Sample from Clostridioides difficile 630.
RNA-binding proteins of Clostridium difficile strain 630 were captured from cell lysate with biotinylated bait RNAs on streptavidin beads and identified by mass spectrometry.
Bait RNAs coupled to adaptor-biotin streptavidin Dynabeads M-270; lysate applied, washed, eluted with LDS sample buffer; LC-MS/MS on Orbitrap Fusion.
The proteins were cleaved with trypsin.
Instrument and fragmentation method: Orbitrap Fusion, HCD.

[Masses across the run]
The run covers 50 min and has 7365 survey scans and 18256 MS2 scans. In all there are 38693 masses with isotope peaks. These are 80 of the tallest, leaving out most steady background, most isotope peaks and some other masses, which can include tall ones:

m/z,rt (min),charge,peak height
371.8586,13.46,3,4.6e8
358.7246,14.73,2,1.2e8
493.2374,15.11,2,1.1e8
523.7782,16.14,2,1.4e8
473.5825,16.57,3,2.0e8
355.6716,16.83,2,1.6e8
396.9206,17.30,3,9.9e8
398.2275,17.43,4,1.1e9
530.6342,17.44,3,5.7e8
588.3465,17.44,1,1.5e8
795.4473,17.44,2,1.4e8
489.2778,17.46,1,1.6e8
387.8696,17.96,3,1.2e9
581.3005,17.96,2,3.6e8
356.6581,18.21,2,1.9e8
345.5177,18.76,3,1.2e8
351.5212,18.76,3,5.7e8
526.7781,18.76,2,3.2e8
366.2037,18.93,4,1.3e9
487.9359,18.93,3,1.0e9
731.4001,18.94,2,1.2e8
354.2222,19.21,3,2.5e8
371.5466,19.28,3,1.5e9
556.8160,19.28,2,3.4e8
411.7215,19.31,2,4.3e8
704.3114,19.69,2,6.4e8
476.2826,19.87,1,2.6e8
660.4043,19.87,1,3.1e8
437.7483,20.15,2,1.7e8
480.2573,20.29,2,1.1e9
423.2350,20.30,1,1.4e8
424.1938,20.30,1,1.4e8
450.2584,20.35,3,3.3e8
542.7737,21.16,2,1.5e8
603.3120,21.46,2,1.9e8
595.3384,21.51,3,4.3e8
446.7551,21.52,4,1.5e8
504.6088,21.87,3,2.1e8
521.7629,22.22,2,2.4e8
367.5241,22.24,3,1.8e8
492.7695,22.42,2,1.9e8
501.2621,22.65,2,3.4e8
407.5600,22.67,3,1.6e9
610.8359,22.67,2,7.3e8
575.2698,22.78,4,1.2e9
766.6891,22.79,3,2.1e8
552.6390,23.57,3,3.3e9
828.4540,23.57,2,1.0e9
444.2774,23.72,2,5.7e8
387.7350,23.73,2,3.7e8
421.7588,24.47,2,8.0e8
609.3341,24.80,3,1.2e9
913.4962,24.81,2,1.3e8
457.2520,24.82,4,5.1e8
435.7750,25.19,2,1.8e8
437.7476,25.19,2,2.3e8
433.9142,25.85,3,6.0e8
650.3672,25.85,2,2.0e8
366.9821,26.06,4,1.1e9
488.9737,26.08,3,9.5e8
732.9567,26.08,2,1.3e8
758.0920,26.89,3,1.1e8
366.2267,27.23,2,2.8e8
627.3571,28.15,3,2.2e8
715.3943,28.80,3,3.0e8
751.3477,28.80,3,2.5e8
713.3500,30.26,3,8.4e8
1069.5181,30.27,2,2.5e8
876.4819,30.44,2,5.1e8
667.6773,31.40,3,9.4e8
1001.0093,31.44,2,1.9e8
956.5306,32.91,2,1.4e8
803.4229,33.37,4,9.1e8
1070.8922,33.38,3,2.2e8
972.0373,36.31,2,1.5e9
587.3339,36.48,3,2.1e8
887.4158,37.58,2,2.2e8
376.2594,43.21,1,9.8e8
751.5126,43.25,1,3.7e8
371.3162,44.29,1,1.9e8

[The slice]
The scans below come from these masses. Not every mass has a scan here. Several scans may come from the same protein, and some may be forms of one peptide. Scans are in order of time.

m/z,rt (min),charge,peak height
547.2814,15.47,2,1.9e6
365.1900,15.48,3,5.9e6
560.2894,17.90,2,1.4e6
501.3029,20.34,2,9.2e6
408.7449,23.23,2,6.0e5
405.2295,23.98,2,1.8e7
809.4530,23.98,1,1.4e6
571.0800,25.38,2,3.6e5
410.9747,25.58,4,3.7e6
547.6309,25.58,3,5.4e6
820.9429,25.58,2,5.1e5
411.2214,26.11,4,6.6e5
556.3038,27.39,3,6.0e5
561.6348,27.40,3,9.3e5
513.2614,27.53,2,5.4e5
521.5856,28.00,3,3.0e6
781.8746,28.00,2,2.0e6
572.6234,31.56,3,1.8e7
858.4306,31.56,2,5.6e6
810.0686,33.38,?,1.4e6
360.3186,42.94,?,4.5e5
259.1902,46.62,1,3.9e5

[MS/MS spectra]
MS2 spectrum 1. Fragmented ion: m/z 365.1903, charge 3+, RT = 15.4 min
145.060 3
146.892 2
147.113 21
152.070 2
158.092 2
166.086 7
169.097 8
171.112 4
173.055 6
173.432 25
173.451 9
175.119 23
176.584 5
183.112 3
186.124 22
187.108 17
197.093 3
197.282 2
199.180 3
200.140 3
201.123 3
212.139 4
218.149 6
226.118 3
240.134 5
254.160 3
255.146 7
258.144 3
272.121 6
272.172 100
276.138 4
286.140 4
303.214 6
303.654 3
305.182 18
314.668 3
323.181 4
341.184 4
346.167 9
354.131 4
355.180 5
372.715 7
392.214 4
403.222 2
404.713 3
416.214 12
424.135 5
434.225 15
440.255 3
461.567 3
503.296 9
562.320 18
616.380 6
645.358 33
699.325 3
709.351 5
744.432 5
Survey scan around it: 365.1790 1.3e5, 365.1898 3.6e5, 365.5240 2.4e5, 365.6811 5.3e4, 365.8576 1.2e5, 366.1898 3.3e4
Annotation: 147.113 (y1); 171.112 (b2); 200.140 (y2-H2O); 201.123 (y2-NH3); 218.149 (y2); 258.144 (a3); 286.140 (b3); 305.182 (y3); 323.181 (y6-CH4SO++); 355.180 (y6++); 372.715 (y7-CH4SO++); 404.713 (y7++); 416.214 (y4-H2O); 434.225 (y4); 562.320 (y5); 645.358 (y6-CH4SO); 709.351 (y6)
Candidates, best first: {"LGDVM[Oxidation]KESAK": 0.99}

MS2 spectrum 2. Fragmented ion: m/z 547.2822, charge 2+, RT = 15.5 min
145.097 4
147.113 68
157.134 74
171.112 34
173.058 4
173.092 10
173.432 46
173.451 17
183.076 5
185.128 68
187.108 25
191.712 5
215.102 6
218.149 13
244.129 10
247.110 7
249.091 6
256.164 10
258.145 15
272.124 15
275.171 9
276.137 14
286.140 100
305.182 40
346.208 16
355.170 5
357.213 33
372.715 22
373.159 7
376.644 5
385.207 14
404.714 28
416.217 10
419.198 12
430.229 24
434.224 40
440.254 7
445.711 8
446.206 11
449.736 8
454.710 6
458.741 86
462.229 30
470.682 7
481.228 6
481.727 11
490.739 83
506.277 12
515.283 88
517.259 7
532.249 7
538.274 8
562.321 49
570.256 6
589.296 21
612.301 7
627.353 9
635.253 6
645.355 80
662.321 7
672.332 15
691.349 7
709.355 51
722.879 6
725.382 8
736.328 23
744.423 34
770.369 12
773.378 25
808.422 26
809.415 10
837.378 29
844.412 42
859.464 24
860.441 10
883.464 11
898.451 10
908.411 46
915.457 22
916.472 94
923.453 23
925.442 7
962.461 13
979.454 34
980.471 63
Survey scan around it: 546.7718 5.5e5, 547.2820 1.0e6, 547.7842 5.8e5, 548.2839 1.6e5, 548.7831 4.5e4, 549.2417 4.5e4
The same neutral mass as scan 1, at another charge and at about the same time. Recurring here: that scan's b3, y1, y2, y3, y4, y5, y6 and y7++.
Annotation: 147.113 (y1); 171.112 (b2); 218.149 (y2); 258.145 (a3); 272.124 (internal GDV); 286.140 (b3); 305.182 (y3); 372.715 (y7-CH4SO++); 385.207 (b4); 404.714 (y7++); 416.217 (y4-H2O); 430.229 (y8-CH4SO++); 434.224 (y4); 458.741 (y9-CH4SO++); 462.229 (y8++); 490.739 (y9++); 515.283 (precursor-CH4SO++); 532.249 (b5); 538.274 (precursor-H2O++); 562.321 (y5); 645.355 (y6-CH4SO); 691.349 (y6-H2O); 709.355 (y6); 725.382 (b7-CH4SO); 744.423 (y7-CH4SO); 808.422 (y7); 916.472 (y9-CH4SO); 923.453 (y8); 962.461 (y9-H2O); 980.471 (y9)
Candidates, best first: {"LGDVM[Oxidation]KESAK": 0.99}
Likely also present: IAATM[Oxidation]ENAQK, charge 2, m/z 546.77; its peaks: 185.128 (b2); 256.164 (b3); 275.171 (y2); 346.208 (y3); 357.213 (b4); 589.296 (y5); 736.328 (y6); 837.378 (y7); 908.411 (y8); 979.454 (y9)

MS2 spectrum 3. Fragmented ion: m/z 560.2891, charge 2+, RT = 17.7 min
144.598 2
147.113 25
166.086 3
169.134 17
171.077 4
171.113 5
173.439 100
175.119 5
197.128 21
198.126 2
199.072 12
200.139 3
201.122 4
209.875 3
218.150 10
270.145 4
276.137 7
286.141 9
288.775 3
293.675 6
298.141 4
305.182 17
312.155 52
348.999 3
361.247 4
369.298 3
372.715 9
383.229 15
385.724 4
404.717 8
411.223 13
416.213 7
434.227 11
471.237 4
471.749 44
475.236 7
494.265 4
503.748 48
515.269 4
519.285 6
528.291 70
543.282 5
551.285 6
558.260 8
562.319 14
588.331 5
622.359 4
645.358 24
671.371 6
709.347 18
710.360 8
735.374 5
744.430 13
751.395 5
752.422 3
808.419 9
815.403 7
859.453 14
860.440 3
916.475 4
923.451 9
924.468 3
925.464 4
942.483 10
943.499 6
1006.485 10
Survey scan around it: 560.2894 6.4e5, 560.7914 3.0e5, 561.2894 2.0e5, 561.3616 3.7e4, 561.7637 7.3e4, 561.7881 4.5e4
Annotation: -
Candidates, best first: unassigned

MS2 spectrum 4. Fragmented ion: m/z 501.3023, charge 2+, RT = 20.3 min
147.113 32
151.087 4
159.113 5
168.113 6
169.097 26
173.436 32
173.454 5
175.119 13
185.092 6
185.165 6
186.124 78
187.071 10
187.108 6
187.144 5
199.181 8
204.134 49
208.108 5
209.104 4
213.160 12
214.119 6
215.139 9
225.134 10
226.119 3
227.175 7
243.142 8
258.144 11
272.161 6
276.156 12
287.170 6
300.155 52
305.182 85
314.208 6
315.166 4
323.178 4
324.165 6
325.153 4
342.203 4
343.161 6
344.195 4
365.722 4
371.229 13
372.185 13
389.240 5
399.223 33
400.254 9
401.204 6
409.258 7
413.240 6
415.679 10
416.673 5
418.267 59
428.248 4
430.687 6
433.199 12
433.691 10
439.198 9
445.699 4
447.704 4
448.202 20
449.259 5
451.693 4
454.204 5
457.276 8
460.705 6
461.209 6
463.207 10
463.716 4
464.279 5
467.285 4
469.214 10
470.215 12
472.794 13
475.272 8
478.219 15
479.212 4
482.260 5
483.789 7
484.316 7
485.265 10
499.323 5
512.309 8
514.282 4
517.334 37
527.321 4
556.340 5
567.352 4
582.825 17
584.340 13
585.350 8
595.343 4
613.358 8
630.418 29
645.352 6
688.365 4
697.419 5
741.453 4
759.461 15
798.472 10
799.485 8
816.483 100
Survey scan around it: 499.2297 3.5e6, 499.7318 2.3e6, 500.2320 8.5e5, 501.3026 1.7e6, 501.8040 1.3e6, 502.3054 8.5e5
Annotation: 147.113 (y1); 168.113 (b2-H2O); 169.097 (b2-NH3); 185.165 (internal IV-CO); 186.124 (b2); 187.071 (internal GE); 187.108 (y2-NH3); 187.144 (internal LT-CO); 204.134 (y2); 213.160 (internal IV); 215.139 (internal LT); 225.134 (b3-H2O); 226.119 (b3-NH3); 243.142 (b3); 272.161 (internal LTG); 287.170 (y3-H2O); 300.155 (internal GEI); 305.182 (y3); 314.208 (internal VLT); 315.166 (internal KGE); 342.203 (internal EIV); 344.195 (a4); 371.229 (y7-H2O++); 372.185 (b4); 399.223 (internal GEIV); 400.254 (y4-H2O); 418.267 (y4); 428.248 (b9++); 464.279 (y9-NH3++); 472.794 (y9++); 499.323 (y5-H2O); 517.334 (y5); 584.340 (b6); 630.418 (y6); 697.419 (b7); 741.453 (y7-H2O); 759.461 (y7); 798.472 (b8); 816.483 (y8)
Candidates, best first: {"GKGEIVLTGK": 0.99}

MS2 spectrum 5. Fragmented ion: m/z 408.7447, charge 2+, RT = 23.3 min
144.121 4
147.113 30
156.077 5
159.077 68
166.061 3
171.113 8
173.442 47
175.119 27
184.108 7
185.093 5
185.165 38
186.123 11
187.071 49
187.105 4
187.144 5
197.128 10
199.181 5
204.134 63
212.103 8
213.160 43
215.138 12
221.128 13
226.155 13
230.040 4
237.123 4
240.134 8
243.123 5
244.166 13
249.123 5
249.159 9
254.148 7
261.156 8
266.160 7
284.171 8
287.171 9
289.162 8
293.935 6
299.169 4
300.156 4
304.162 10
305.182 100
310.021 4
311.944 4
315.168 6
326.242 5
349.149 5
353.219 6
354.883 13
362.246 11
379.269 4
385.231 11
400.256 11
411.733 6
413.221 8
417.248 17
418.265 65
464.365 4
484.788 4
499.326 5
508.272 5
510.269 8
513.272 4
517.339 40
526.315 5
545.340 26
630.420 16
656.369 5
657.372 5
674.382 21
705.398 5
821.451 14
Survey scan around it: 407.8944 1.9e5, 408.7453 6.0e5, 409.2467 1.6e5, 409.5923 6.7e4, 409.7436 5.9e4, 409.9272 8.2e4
Against scan 4, this peptide measures about 185.12 Da lighter. Recurring here: scan 4's y1, y2, y3, y4, y5 and y6. Moved by the same mass: scan 4's b4 to 187.071 (b2 here).
Annotation: 147.113 (y1); 159.077 (a2); 185.165 (internal IV-CO); 186.123 (y2-H2O); 187.071 (b2); 187.105 (y2-NH3); 187.144 (internal LT-CO); 197.128 (internal LT-H2O); 204.134 (y2); 213.160 (internal IV); 215.138 (internal LT); 287.171 (y3-H2O); 300.156 (b3); 305.182 (y3); 326.242 (internal IVL); 400.256 (y4-H2O); 418.265 (y4); 499.326 (y5-H2O); 517.339 (y5); 630.420 (y6)
Candidates, best first: {"GEIVLTGK": 0.99}
Likely also present: AVQTFEKLER, charge 3, m/z 407.56; its peaks: 171.113 (b2); 175.119 (y1); 299.169 (b3); 304.162 (y2); 417.248 (y3); 545.340 (y4); 674.382 (y5); 821.451 (y6)

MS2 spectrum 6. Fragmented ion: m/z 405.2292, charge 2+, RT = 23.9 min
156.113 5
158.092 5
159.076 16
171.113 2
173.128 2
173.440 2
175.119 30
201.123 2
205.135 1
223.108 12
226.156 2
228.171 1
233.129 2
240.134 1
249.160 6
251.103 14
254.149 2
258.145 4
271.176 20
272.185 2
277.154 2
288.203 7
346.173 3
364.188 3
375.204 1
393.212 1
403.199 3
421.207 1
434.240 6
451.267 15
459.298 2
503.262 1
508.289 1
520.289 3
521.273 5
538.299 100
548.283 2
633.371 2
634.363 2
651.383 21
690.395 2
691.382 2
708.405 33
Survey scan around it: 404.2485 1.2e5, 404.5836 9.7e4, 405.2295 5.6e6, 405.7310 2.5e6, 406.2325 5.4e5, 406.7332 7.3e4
Annotation: 158.092 (y1-NH3); 159.076 (b2); 171.113 (internal GI); 173.128 (internal IS-CO); 175.119 (y1); 201.123 (internal IS); 223.108 (internal SY-CO); 240.134 (internal GIS-H2O); 249.160 (internal YI-CO); 251.103 (internal SY); 254.149 (b3-H2O); 258.145 (internal GIS); 271.176 (y2-NH3); 277.154 (internal YI); 288.203 (y2); 364.188 (internal ISY); 421.207 (internal GISY); 434.240 (y3-NH3); 451.267 (y3); 520.289 (y4-H2O); 521.273 (y4-NH3); 538.299 (y4); 633.371 (y5-H2O); 651.383 (y5); 690.395 (y6-H2O); 691.382 (y6-NH3); 708.405 (y6)
Candidates, best first: {"TGISYIR": 0.99}

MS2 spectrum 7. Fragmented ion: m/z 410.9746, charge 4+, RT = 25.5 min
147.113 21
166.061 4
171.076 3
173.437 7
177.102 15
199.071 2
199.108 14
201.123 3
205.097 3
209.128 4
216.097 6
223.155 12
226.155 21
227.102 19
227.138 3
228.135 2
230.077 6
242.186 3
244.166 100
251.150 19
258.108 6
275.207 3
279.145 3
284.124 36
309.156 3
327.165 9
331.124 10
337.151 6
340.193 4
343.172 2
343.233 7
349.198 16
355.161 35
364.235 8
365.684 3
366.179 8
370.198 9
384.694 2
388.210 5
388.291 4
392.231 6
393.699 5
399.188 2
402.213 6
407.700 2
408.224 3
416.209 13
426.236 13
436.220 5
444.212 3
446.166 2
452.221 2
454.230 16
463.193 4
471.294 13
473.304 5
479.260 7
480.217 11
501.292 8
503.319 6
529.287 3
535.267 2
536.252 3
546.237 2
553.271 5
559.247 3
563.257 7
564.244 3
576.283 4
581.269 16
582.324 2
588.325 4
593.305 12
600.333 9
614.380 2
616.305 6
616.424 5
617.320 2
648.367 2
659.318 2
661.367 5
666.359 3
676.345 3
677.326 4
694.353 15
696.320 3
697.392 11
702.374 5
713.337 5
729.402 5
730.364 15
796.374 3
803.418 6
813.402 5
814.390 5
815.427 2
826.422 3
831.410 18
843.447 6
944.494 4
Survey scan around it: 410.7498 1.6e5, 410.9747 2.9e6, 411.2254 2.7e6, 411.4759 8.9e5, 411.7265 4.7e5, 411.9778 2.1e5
Annotation: 147.113 (y1); 199.071 (b2-NH3); 216.097 (b2); 226.155 (y2-H2O); 227.138 (y2-NH3); 228.135 (internal GAV); 244.166 (y2); 258.108 (internal EGA); 284.124 (internal PEG); 331.124 (b3); 340.193 (y7-H2O++); 343.233 (y3); 349.198 (y7++); 355.161 (internal PEGA); 364.235 (internal IHI); 366.179 (internal DIH); 388.210 (internal HIH); 407.700 (b7-NH3++); 416.209 (b7++); 444.212 (b4); 454.230 (internal PEGAV); 471.294 (y5); 479.260 (internal DIHI); 480.217 (internal NDIH); 501.292 (internal IHIH); 553.271 (a5); 563.257 (b5-H2O); 564.244 (b5-NH3); 581.269 (b5); 582.324 (y6-H2O); 600.333 (y6); 666.359 (a6); 676.345 (b6-H2O); 677.326 (b6-NH3); 694.353 (b6); 697.392 (y7); 803.418 (a7); 813.402 (b7-H2O); 814.390 (b7-NH3); 831.410 (b7); 944.494 (b8)
Candidates, best first: {"TNDIHIHIPEGAVPK": 0.99}

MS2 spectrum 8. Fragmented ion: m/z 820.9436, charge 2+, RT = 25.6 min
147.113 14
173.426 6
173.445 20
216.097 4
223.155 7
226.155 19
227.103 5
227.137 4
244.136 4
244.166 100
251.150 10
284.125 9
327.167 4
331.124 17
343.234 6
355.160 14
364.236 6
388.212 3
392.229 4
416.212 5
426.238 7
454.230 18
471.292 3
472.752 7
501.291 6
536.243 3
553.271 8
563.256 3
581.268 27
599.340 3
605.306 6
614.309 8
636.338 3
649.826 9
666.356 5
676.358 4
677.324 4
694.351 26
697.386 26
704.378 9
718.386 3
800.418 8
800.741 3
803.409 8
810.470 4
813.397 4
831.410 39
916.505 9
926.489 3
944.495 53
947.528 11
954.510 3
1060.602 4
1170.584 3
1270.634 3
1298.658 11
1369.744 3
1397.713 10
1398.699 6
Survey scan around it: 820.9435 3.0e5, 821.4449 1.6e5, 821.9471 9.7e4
Same neutral mass as scan 7, at another charge and at about the same time. Recurring here: that scan's b7, b7++, b8, y1, y2, y3, y5 and y7.
Annotation: 147.113 (y1); 216.097 (b2); 223.155 (internal IH-CO); 226.155 (y2-H2O); 227.103 (internal PE); 227.137 (y2-NH3); 244.166 (y2); 251.150 (internal IH); 284.125 (internal PEG); 331.124 (b3); 343.234 (y3); 355.160 (internal PEGA); 364.236 (internal IHI); 388.212 (internal HIH); 416.212 (b7++); 454.230 (internal PEGAV); 471.292 (y5); 472.752 (b8++); 501.291 (internal IHIH); 553.271 (a5); 563.256 (b5-H2O); 581.268 (b5); 599.340 (y11++); 605.306 (b11-H2O++); 614.309 (b11++); 649.826 (b12++); 666.356 (a6); 677.324 (b6-NH3); 694.351 (b6); 697.386 (y7); 803.409 (a7); 810.470 (y8); 813.397 (b7-H2O); 831.410 (b7); 916.505 (a8); 926.489 (b8-H2O); 944.495 (b8); 947.528 (y9); 1170.584 (b10); 1298.658 (b12); 1397.713 (b13)
Candidates, best first: {"TNDIHIHIPEGAVPK": 0.99}

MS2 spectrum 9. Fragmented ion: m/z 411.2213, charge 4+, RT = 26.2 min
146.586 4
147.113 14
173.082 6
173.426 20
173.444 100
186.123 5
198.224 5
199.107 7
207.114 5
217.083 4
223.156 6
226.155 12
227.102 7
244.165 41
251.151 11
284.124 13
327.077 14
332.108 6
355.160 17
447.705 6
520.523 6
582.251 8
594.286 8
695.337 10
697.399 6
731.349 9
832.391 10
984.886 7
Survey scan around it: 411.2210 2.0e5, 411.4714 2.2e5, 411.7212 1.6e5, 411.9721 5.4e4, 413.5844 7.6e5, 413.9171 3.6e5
Relative to scan 8, the neutral mass is about 0.98 Da heavier. Shared peaks include scan 8's y1 and y2. Shifted by that mass: scan 8's b2 to 217.083, b3 to 332.108, b5 to 582.251, b6 to 695.337, b7 to 832.391.
Annotation: 147.113 (y1); 217.083 (b2); 226.155 (y2-H2O); 244.165 (y2); 284.124 (internal PEG); 332.108 (b3); 355.160 (internal PEGA); 582.251 (b5); 695.337 (b6); 832.391 (b7)
Candidates, best first: {"TN[Deamidated]DIHIHIPEGAVPK": 0.98}

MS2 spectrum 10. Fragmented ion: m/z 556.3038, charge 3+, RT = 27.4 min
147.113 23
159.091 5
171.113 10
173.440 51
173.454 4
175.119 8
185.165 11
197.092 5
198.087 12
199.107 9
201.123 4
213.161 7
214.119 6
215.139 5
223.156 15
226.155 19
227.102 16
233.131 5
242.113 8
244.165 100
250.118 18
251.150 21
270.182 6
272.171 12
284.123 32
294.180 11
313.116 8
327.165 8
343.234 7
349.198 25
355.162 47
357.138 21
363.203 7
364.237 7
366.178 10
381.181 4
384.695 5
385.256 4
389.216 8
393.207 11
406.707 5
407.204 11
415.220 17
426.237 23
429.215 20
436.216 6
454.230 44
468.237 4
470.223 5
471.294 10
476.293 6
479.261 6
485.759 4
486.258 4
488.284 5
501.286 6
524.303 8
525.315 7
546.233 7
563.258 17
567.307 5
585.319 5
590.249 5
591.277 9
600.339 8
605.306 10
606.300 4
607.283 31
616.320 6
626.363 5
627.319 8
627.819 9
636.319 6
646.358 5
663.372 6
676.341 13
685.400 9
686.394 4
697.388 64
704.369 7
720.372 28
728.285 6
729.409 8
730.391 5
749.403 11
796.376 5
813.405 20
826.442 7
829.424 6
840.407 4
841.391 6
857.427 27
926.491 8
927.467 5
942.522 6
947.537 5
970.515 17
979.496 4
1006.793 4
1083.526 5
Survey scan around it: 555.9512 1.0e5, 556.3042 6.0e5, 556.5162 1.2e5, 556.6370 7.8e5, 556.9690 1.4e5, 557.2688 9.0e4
Compared with scan 8, the neutral mass is about 26.02 Da heavier. The peaks in common include scan 8's y1, y2, y3, y5, y7 and y9. Shifted by that mass: that scan's b2 to 242.113, b3 to 357.138, b5 to 607.283, b6 to 720.372, b7 to 857.427.
Annotation: 147.113 (y1); 214.119 (a2); 226.155 (y2-H2O); 242.113 (b2); 244.165 (y2); 284.123 (internal PEG); 343.234 (y3); 349.198 (y7++); 355.162 (internal PEGA); 357.138 (b3); 364.237 (internal IHI); 366.178 (internal DIH); 429.215 (b7++); 454.230 (internal PEGAV); 470.223 (b4); 471.294 (y5); 479.261 (internal DIHI); 485.759 (b8++); 486.258 (b8++ M+1); 590.249 (b5-NH3); 600.339 (y6); 607.283 (b5); 627.319 (b11++); 627.819 (b11++ M+1); 697.388 (y7); 720.372 (b6); 840.407 (b7-NH3); 857.427 (b7); 942.522 (a8); 947.537 (y9); 970.515 (b8)
Candidates, best first: {"[Delta:H(2)C(2)]-TNDIHIHIPEGAVPK": 0.85}

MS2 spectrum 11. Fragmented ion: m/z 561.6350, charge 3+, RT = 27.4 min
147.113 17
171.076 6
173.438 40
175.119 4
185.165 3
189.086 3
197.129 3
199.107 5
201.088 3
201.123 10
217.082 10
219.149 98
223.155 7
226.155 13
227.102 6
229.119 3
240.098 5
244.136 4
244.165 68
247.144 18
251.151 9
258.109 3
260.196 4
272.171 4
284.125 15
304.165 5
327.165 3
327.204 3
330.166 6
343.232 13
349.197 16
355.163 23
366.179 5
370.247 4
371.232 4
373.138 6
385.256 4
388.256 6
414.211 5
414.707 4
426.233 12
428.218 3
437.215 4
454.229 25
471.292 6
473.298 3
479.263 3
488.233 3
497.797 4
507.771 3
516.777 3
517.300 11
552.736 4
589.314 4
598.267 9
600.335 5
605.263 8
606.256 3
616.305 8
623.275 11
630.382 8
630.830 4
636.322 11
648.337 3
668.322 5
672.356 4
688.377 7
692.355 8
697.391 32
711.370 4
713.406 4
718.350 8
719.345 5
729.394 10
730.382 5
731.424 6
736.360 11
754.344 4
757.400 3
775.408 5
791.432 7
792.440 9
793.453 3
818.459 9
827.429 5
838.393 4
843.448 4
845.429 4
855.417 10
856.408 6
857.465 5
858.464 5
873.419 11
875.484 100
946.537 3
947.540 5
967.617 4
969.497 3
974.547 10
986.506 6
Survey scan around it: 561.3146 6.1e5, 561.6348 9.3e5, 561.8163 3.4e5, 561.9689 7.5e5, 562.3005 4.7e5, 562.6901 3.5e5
Compared with scan 8, this peptide measures about 42.01 Da heavier. The peaks in common include that scan's y1, y2, y3, y5, y7 and y9. Shifted by that mass: scan 8's b2 to 258.109, b3 to 373.138, b5 to 623.275, b6 to 736.360, b7 to 873.419.
Annotation: 147.113 (y1); 226.155 (y2-H2O); 240.098 (b2-H2O); 244.165 (y2); 258.109 (b2); 284.125 (internal PEG); 343.232 (y3); 349.197 (y7++); 355.163 (internal PEGA); 366.179 (internal DIH); 373.138 (b3); 437.215 (b7++); 454.229 (internal PEGAV); 471.292 (y5); 479.263 (internal DIHI); 600.335 (y6); 605.263 (b5-H2O); 606.256 (b5-NH3); 623.275 (b5); 697.391 (y7); 711.370 (b13-H2O++); 713.406 (y13++); 718.350 (b6-H2O); 719.345 (b6-NH3); 736.360 (b6); 793.453 (y8-NH3); 845.429 (a7); 855.417 (b7-H2O); 873.419 (b7); 947.540 (y9); 986.506 (b8)
Candidates, best first: {"[Acetyl]-TNDIHIHIPEGAVPK": 0.90}

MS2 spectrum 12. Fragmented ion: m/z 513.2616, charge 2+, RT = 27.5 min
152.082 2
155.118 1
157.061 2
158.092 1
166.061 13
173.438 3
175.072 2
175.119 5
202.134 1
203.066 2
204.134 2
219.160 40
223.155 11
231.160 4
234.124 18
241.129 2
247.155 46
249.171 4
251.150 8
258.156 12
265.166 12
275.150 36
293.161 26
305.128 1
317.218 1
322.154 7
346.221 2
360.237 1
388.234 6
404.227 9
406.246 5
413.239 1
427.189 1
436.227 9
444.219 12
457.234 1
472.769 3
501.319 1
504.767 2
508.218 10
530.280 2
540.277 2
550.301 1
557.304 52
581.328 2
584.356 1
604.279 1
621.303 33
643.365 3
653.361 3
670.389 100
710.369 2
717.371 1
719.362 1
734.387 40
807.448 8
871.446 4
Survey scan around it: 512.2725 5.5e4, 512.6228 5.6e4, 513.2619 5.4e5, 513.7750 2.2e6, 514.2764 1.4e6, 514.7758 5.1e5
Annotation: 175.072 (a2); 203.066 (b2); 204.134 (y2); 317.218 (y3); 581.328 (y5); 710.369 (y6)
Candidates, best first: {"SDLETYLGK": 0.90}

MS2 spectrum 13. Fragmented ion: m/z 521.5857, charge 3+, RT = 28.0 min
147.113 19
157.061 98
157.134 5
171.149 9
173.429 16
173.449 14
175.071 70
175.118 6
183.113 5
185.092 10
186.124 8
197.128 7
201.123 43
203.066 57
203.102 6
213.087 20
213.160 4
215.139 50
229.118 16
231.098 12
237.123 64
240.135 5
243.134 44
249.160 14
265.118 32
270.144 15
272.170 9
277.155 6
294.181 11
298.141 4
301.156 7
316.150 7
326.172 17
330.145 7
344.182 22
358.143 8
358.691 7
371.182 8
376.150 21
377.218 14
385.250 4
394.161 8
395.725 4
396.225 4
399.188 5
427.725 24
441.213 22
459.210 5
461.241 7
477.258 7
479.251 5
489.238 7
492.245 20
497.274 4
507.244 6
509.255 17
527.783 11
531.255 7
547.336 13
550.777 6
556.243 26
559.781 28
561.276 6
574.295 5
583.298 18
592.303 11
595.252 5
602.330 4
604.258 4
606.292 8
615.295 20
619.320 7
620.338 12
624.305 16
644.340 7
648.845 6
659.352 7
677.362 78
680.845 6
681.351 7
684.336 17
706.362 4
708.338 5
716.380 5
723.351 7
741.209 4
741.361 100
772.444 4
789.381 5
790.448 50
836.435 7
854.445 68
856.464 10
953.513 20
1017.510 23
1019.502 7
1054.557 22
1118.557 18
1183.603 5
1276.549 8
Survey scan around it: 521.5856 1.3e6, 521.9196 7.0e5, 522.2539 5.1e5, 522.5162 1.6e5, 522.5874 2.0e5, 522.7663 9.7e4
Against scan 12, this peptide measures about 537.23 Da heavier. Shared peaks include scan 12's b2. Moved by the same mass: that scan's y2 to 741.361 (y6 here), y3 to 854.445 (y7 here), y5 to 1118.557 (y9 here).
Annotation: 147.113 (y1); 175.071 (a2); 203.066 (b2); 277.155 (y2-NH3); 294.181 (y2); 298.141 (b3-H2O); 316.150 (b3); 326.172 (internal LET-H2O); 344.182 (internal LET); 371.182 (y6++); 376.150 (internal ETY-H2O); 377.218 (y3-CH4SO); 394.161 (internal ETY); 395.725 (y7-CH4SO++); 427.725 (y7++); 441.213 (y3); 459.210 (internal DLET); 477.258 (y8-CH4SO++); 492.245 (y4-CH4SO); 507.244 (internal LETY); 509.255 (y8++); 527.783 (y9-CH4SO++); 550.777 (y9-H2O++); 556.243 (y4); 559.781 (y9++); 592.303 (y10-CH4SO++); 615.295 (y10-H2O++); 620.338 (y5-CH4SO); 624.305 (y10++); 648.845 (y11-CH4SO++); 677.362 (y6-CH4SO); 680.845 (y11++); 681.351 (y11++ M+1); 684.336 (y5); 723.351 (y6-H2O); 741.361 (y6); 790.448 (y7-CH4SO); 836.435 (y7-H2O); 854.445 (y7); 953.513 (y8-CH4SO); 1017.510 (y8); 1054.557 (y9-CH4SO); 1118.557 (y9); 1183.603 (y10-CH4SO)
Candidates, best first: {"SDLETYLGKDM[Oxidation]FK": 0.99}

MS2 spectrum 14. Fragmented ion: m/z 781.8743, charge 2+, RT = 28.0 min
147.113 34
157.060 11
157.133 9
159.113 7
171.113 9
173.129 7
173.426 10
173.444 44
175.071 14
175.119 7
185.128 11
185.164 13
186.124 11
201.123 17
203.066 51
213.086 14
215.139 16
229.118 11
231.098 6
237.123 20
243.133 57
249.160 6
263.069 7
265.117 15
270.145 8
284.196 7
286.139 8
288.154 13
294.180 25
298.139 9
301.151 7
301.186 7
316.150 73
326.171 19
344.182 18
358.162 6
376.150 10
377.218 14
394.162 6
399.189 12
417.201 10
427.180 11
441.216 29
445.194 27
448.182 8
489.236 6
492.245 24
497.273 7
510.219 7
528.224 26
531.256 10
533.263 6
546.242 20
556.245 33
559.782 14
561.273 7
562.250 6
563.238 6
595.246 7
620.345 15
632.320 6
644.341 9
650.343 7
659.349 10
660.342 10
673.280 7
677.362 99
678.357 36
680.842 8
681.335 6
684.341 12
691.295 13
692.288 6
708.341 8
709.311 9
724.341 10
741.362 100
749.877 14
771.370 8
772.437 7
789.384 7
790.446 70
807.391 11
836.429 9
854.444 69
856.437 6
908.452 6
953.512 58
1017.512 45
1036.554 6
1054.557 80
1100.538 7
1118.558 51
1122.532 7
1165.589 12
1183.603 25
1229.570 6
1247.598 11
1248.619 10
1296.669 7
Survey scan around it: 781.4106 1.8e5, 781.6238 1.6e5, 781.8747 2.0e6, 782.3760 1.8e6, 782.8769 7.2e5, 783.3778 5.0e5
The same neutral mass as scan 13, in a different charge state and at about the same time. Recurring here: that scan's y4, y5, y6, y7, y8, y9, y9++ and y11++.
Annotation: 147.113 (y1); 171.113 (internal LG); 175.071 (a2); 186.124 (internal GK); 201.123 (internal DL-CO); 203.066 (b2); 213.086 (internal ET-H2O); 215.139 (internal LE-CO); 229.118 (internal DL); 231.098 (internal ET); 237.123 (internal TY-CO); 243.133 (internal LE); 263.069 (internal DM[Oxidation]); 265.117 (internal TY); 288.154 (a3); 294.180 (y2); 298.139 (b3-H2O); 301.151 (internal GKD); 316.150 (b3); 326.171 (internal LET-H2O); 344.182 (internal LET); 358.162 (internal DLE); 376.150 (internal ETY-H2O); 377.218 (y3-CH4SO); 394.162 (internal ETY); 417.201 (a4); 427.180 (b4-H2O); 441.216 (y3); 445.194 (b4); 492.245 (y4-CH4SO); 528.224 (b5-H2O); 546.242 (b5); 556.245 (y4); 559.782 (y9++); 620.345 (y5-CH4SO); 677.362 (y6-CH4SO); 680.842 (y11++); 684.341 (y5); 691.295 (b6-H2O); 709.311 (b6); 724.341 (y6-NH3); 741.362 (y6); 749.877 (precursor-CH4SO++); 790.446 (y7-CH4SO); 836.429 (y7-H2O); 854.444 (y7); 953.512 (y8-CH4SO); 1017.512 (y8); 1054.557 (y9-CH4SO); 1100.538 (y9-H2O); 1118.558 (y9); 1122.532 (b10); 1183.603 (y10-CH4SO); 1247.598 (y10)
Candidates, best first: {"SDLETYLGKDM[Oxidation]FK": 0.99}

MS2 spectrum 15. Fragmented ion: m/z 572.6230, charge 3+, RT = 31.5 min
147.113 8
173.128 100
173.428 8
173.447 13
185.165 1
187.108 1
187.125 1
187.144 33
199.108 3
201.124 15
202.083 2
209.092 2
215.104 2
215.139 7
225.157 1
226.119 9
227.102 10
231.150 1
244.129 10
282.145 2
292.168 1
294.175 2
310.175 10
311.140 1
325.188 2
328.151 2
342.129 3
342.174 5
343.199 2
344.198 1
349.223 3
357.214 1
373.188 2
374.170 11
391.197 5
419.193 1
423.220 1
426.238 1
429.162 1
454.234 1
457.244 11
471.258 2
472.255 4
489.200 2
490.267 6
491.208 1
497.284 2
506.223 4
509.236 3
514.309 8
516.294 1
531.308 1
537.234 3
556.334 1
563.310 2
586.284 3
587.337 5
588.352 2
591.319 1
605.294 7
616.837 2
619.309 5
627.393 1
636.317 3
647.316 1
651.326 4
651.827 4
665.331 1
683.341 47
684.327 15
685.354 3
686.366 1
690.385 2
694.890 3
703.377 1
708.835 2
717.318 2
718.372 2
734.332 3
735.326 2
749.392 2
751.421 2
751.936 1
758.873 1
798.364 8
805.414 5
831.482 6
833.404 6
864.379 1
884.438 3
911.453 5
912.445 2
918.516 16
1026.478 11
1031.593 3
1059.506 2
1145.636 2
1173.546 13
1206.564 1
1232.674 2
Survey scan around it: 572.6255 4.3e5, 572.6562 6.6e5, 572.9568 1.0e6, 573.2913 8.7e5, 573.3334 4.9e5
Annotation: 147.113 (y1); 173.128 (a2); 187.108 (internal VD-CO); 199.108 (internal PE-CO); 201.124 (b2); 209.092 (internal PE-H2O); 215.104 (internal VD); 227.102 (internal PE); 244.129 (internal DK); 310.175 (y2); 311.140 (internal FY); 342.129 (internal DPE); 342.174 (y5++); 343.199 (internal VDK); 374.170 (internal PEF); 391.197 (internal DKF); 457.244 (y3); 489.200 (internal DPEF); 490.267 (internal VDKF); 506.223 (internal DKFD); 537.234 (internal PEFY); 586.284 (y4); 651.326 (y10++); 651.827 (y10++ M+1); 665.331 (y5-H2O); 683.341 (y5); 690.385 (b6); 708.835 (y11++); 798.364 (y6); 805.414 (b7); 911.453 (y7); 1026.478 (y8); 1173.546 (y9)
Candidates, best first: {"SIVDKFDIDPEFYK": 0.99}

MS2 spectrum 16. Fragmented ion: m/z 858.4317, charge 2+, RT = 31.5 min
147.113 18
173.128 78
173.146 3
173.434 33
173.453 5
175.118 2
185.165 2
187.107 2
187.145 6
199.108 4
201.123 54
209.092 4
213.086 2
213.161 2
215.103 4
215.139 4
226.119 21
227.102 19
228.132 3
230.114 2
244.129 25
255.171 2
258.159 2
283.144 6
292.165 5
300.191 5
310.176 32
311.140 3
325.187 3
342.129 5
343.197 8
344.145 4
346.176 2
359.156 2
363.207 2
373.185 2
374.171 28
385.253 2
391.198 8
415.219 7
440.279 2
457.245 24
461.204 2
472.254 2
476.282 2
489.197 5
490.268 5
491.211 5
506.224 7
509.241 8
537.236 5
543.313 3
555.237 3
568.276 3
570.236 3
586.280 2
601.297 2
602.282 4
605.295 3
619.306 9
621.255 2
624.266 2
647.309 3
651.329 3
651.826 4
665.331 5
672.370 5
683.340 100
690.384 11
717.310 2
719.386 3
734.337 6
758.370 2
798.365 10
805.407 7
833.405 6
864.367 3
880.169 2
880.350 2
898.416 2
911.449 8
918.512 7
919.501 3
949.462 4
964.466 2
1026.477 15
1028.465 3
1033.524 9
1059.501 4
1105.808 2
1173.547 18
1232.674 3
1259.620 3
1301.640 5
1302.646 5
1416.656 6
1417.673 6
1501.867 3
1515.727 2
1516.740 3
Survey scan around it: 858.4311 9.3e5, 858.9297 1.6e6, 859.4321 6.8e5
The same neutral mass as scan 15, at another charge and at about the same time. Shared peaks include that scan's y2, y3, y5, y6, y7, y8, y9 and y10++.
Annotation: 147.113 (y1); 173.128 (a2); 185.165 (internal IV-CO); 187.107 (internal VD-CO); 199.108 (internal PE-CO); 201.123 (b2); 209.092 (internal PE-H2O); 213.086 (internal DP); 213.161 (internal IV); 215.103 (internal VD); 227.102 (internal PE); 244.129 (internal DK); 283.144 (internal FY-CO); 292.165 (y2-H2O); 300.191 (b3); 310.176 (y2); 311.140 (internal FY); 342.129 (internal DPE); 343.197 (internal VDK); 344.145 (internal DID); 374.171 (internal PEF); 391.198 (internal DKF); 415.219 (b4); 457.245 (y3); 489.197 (internal DPEF); 490.268 (internal VDKF); 491.211 (internal FDID); 506.224 (internal DKFD); 537.236 (internal PEFY); 543.313 (b5); 568.276 (y4-H2O); 651.329 (y10++); 651.826 (y10++ M+1); 665.331 (y5-H2O); 672.370 (b6-H2O); 683.340 (y5); 690.384 (b6); 758.370 (y12++); 798.365 (y6); 805.407 (b7); 911.449 (y7); 1026.477 (y8); 1033.524 (b9); 1173.547 (y9); 1259.620 (b11); 1301.640 (y10); 1302.646 (y10 M+1); 1416.656 (y11); 1515.727 (y12); 1516.740 (y12 M+1)
Candidates, best first: {"SIVDKFDIDPEFYK": 0.99}

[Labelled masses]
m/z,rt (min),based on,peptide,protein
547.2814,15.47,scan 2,LGDVM[Oxidation]KESAK,lon
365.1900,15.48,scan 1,LGDVM[Oxidation]KESAK,lon
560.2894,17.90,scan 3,not assigned,-
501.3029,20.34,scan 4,GKGEIVLTGK,lon
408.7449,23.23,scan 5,GEIVLTGK,lon
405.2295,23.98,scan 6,TGISYIR,lon
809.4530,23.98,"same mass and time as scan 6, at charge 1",TGISYIR,lon
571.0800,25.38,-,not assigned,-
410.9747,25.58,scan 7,TNDIHIHIPEGAVPK,lon
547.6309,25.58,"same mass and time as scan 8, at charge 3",TNDIHIHIPEGAVPK,lon
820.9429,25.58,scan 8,TNDIHIHIPEGAVPK,lon
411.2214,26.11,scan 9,TN[Deamidated]DIHIHIPEGAVPK,lon
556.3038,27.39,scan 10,[Delta:H(2)C(2)]-TNDIHIHIPEGAVPK,lon
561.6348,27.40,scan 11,[Acetyl]-TNDIHIHIPEGAVPK,lon
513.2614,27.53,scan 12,SDLETYLGK,lon
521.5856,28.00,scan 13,SDLETYLGKDM[Oxidation]FK,lon
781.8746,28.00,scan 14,SDLETYLGKDM[Oxidation]FK,lon
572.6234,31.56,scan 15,SIVDKFDIDPEFYK,lon
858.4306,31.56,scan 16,SIVDKFDIDPEFYK,lon
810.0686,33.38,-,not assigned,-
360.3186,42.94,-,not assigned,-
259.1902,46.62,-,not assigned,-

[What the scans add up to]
- Scans 1, 2, 4, 5, 6, 7, 8, 9, 10, 11, 12, 13, 14, 15 and 16: 8 peptides of Lon protease (lon, Q180E4). These scans cover residues 580-592 and 627-682 of its 787 residues.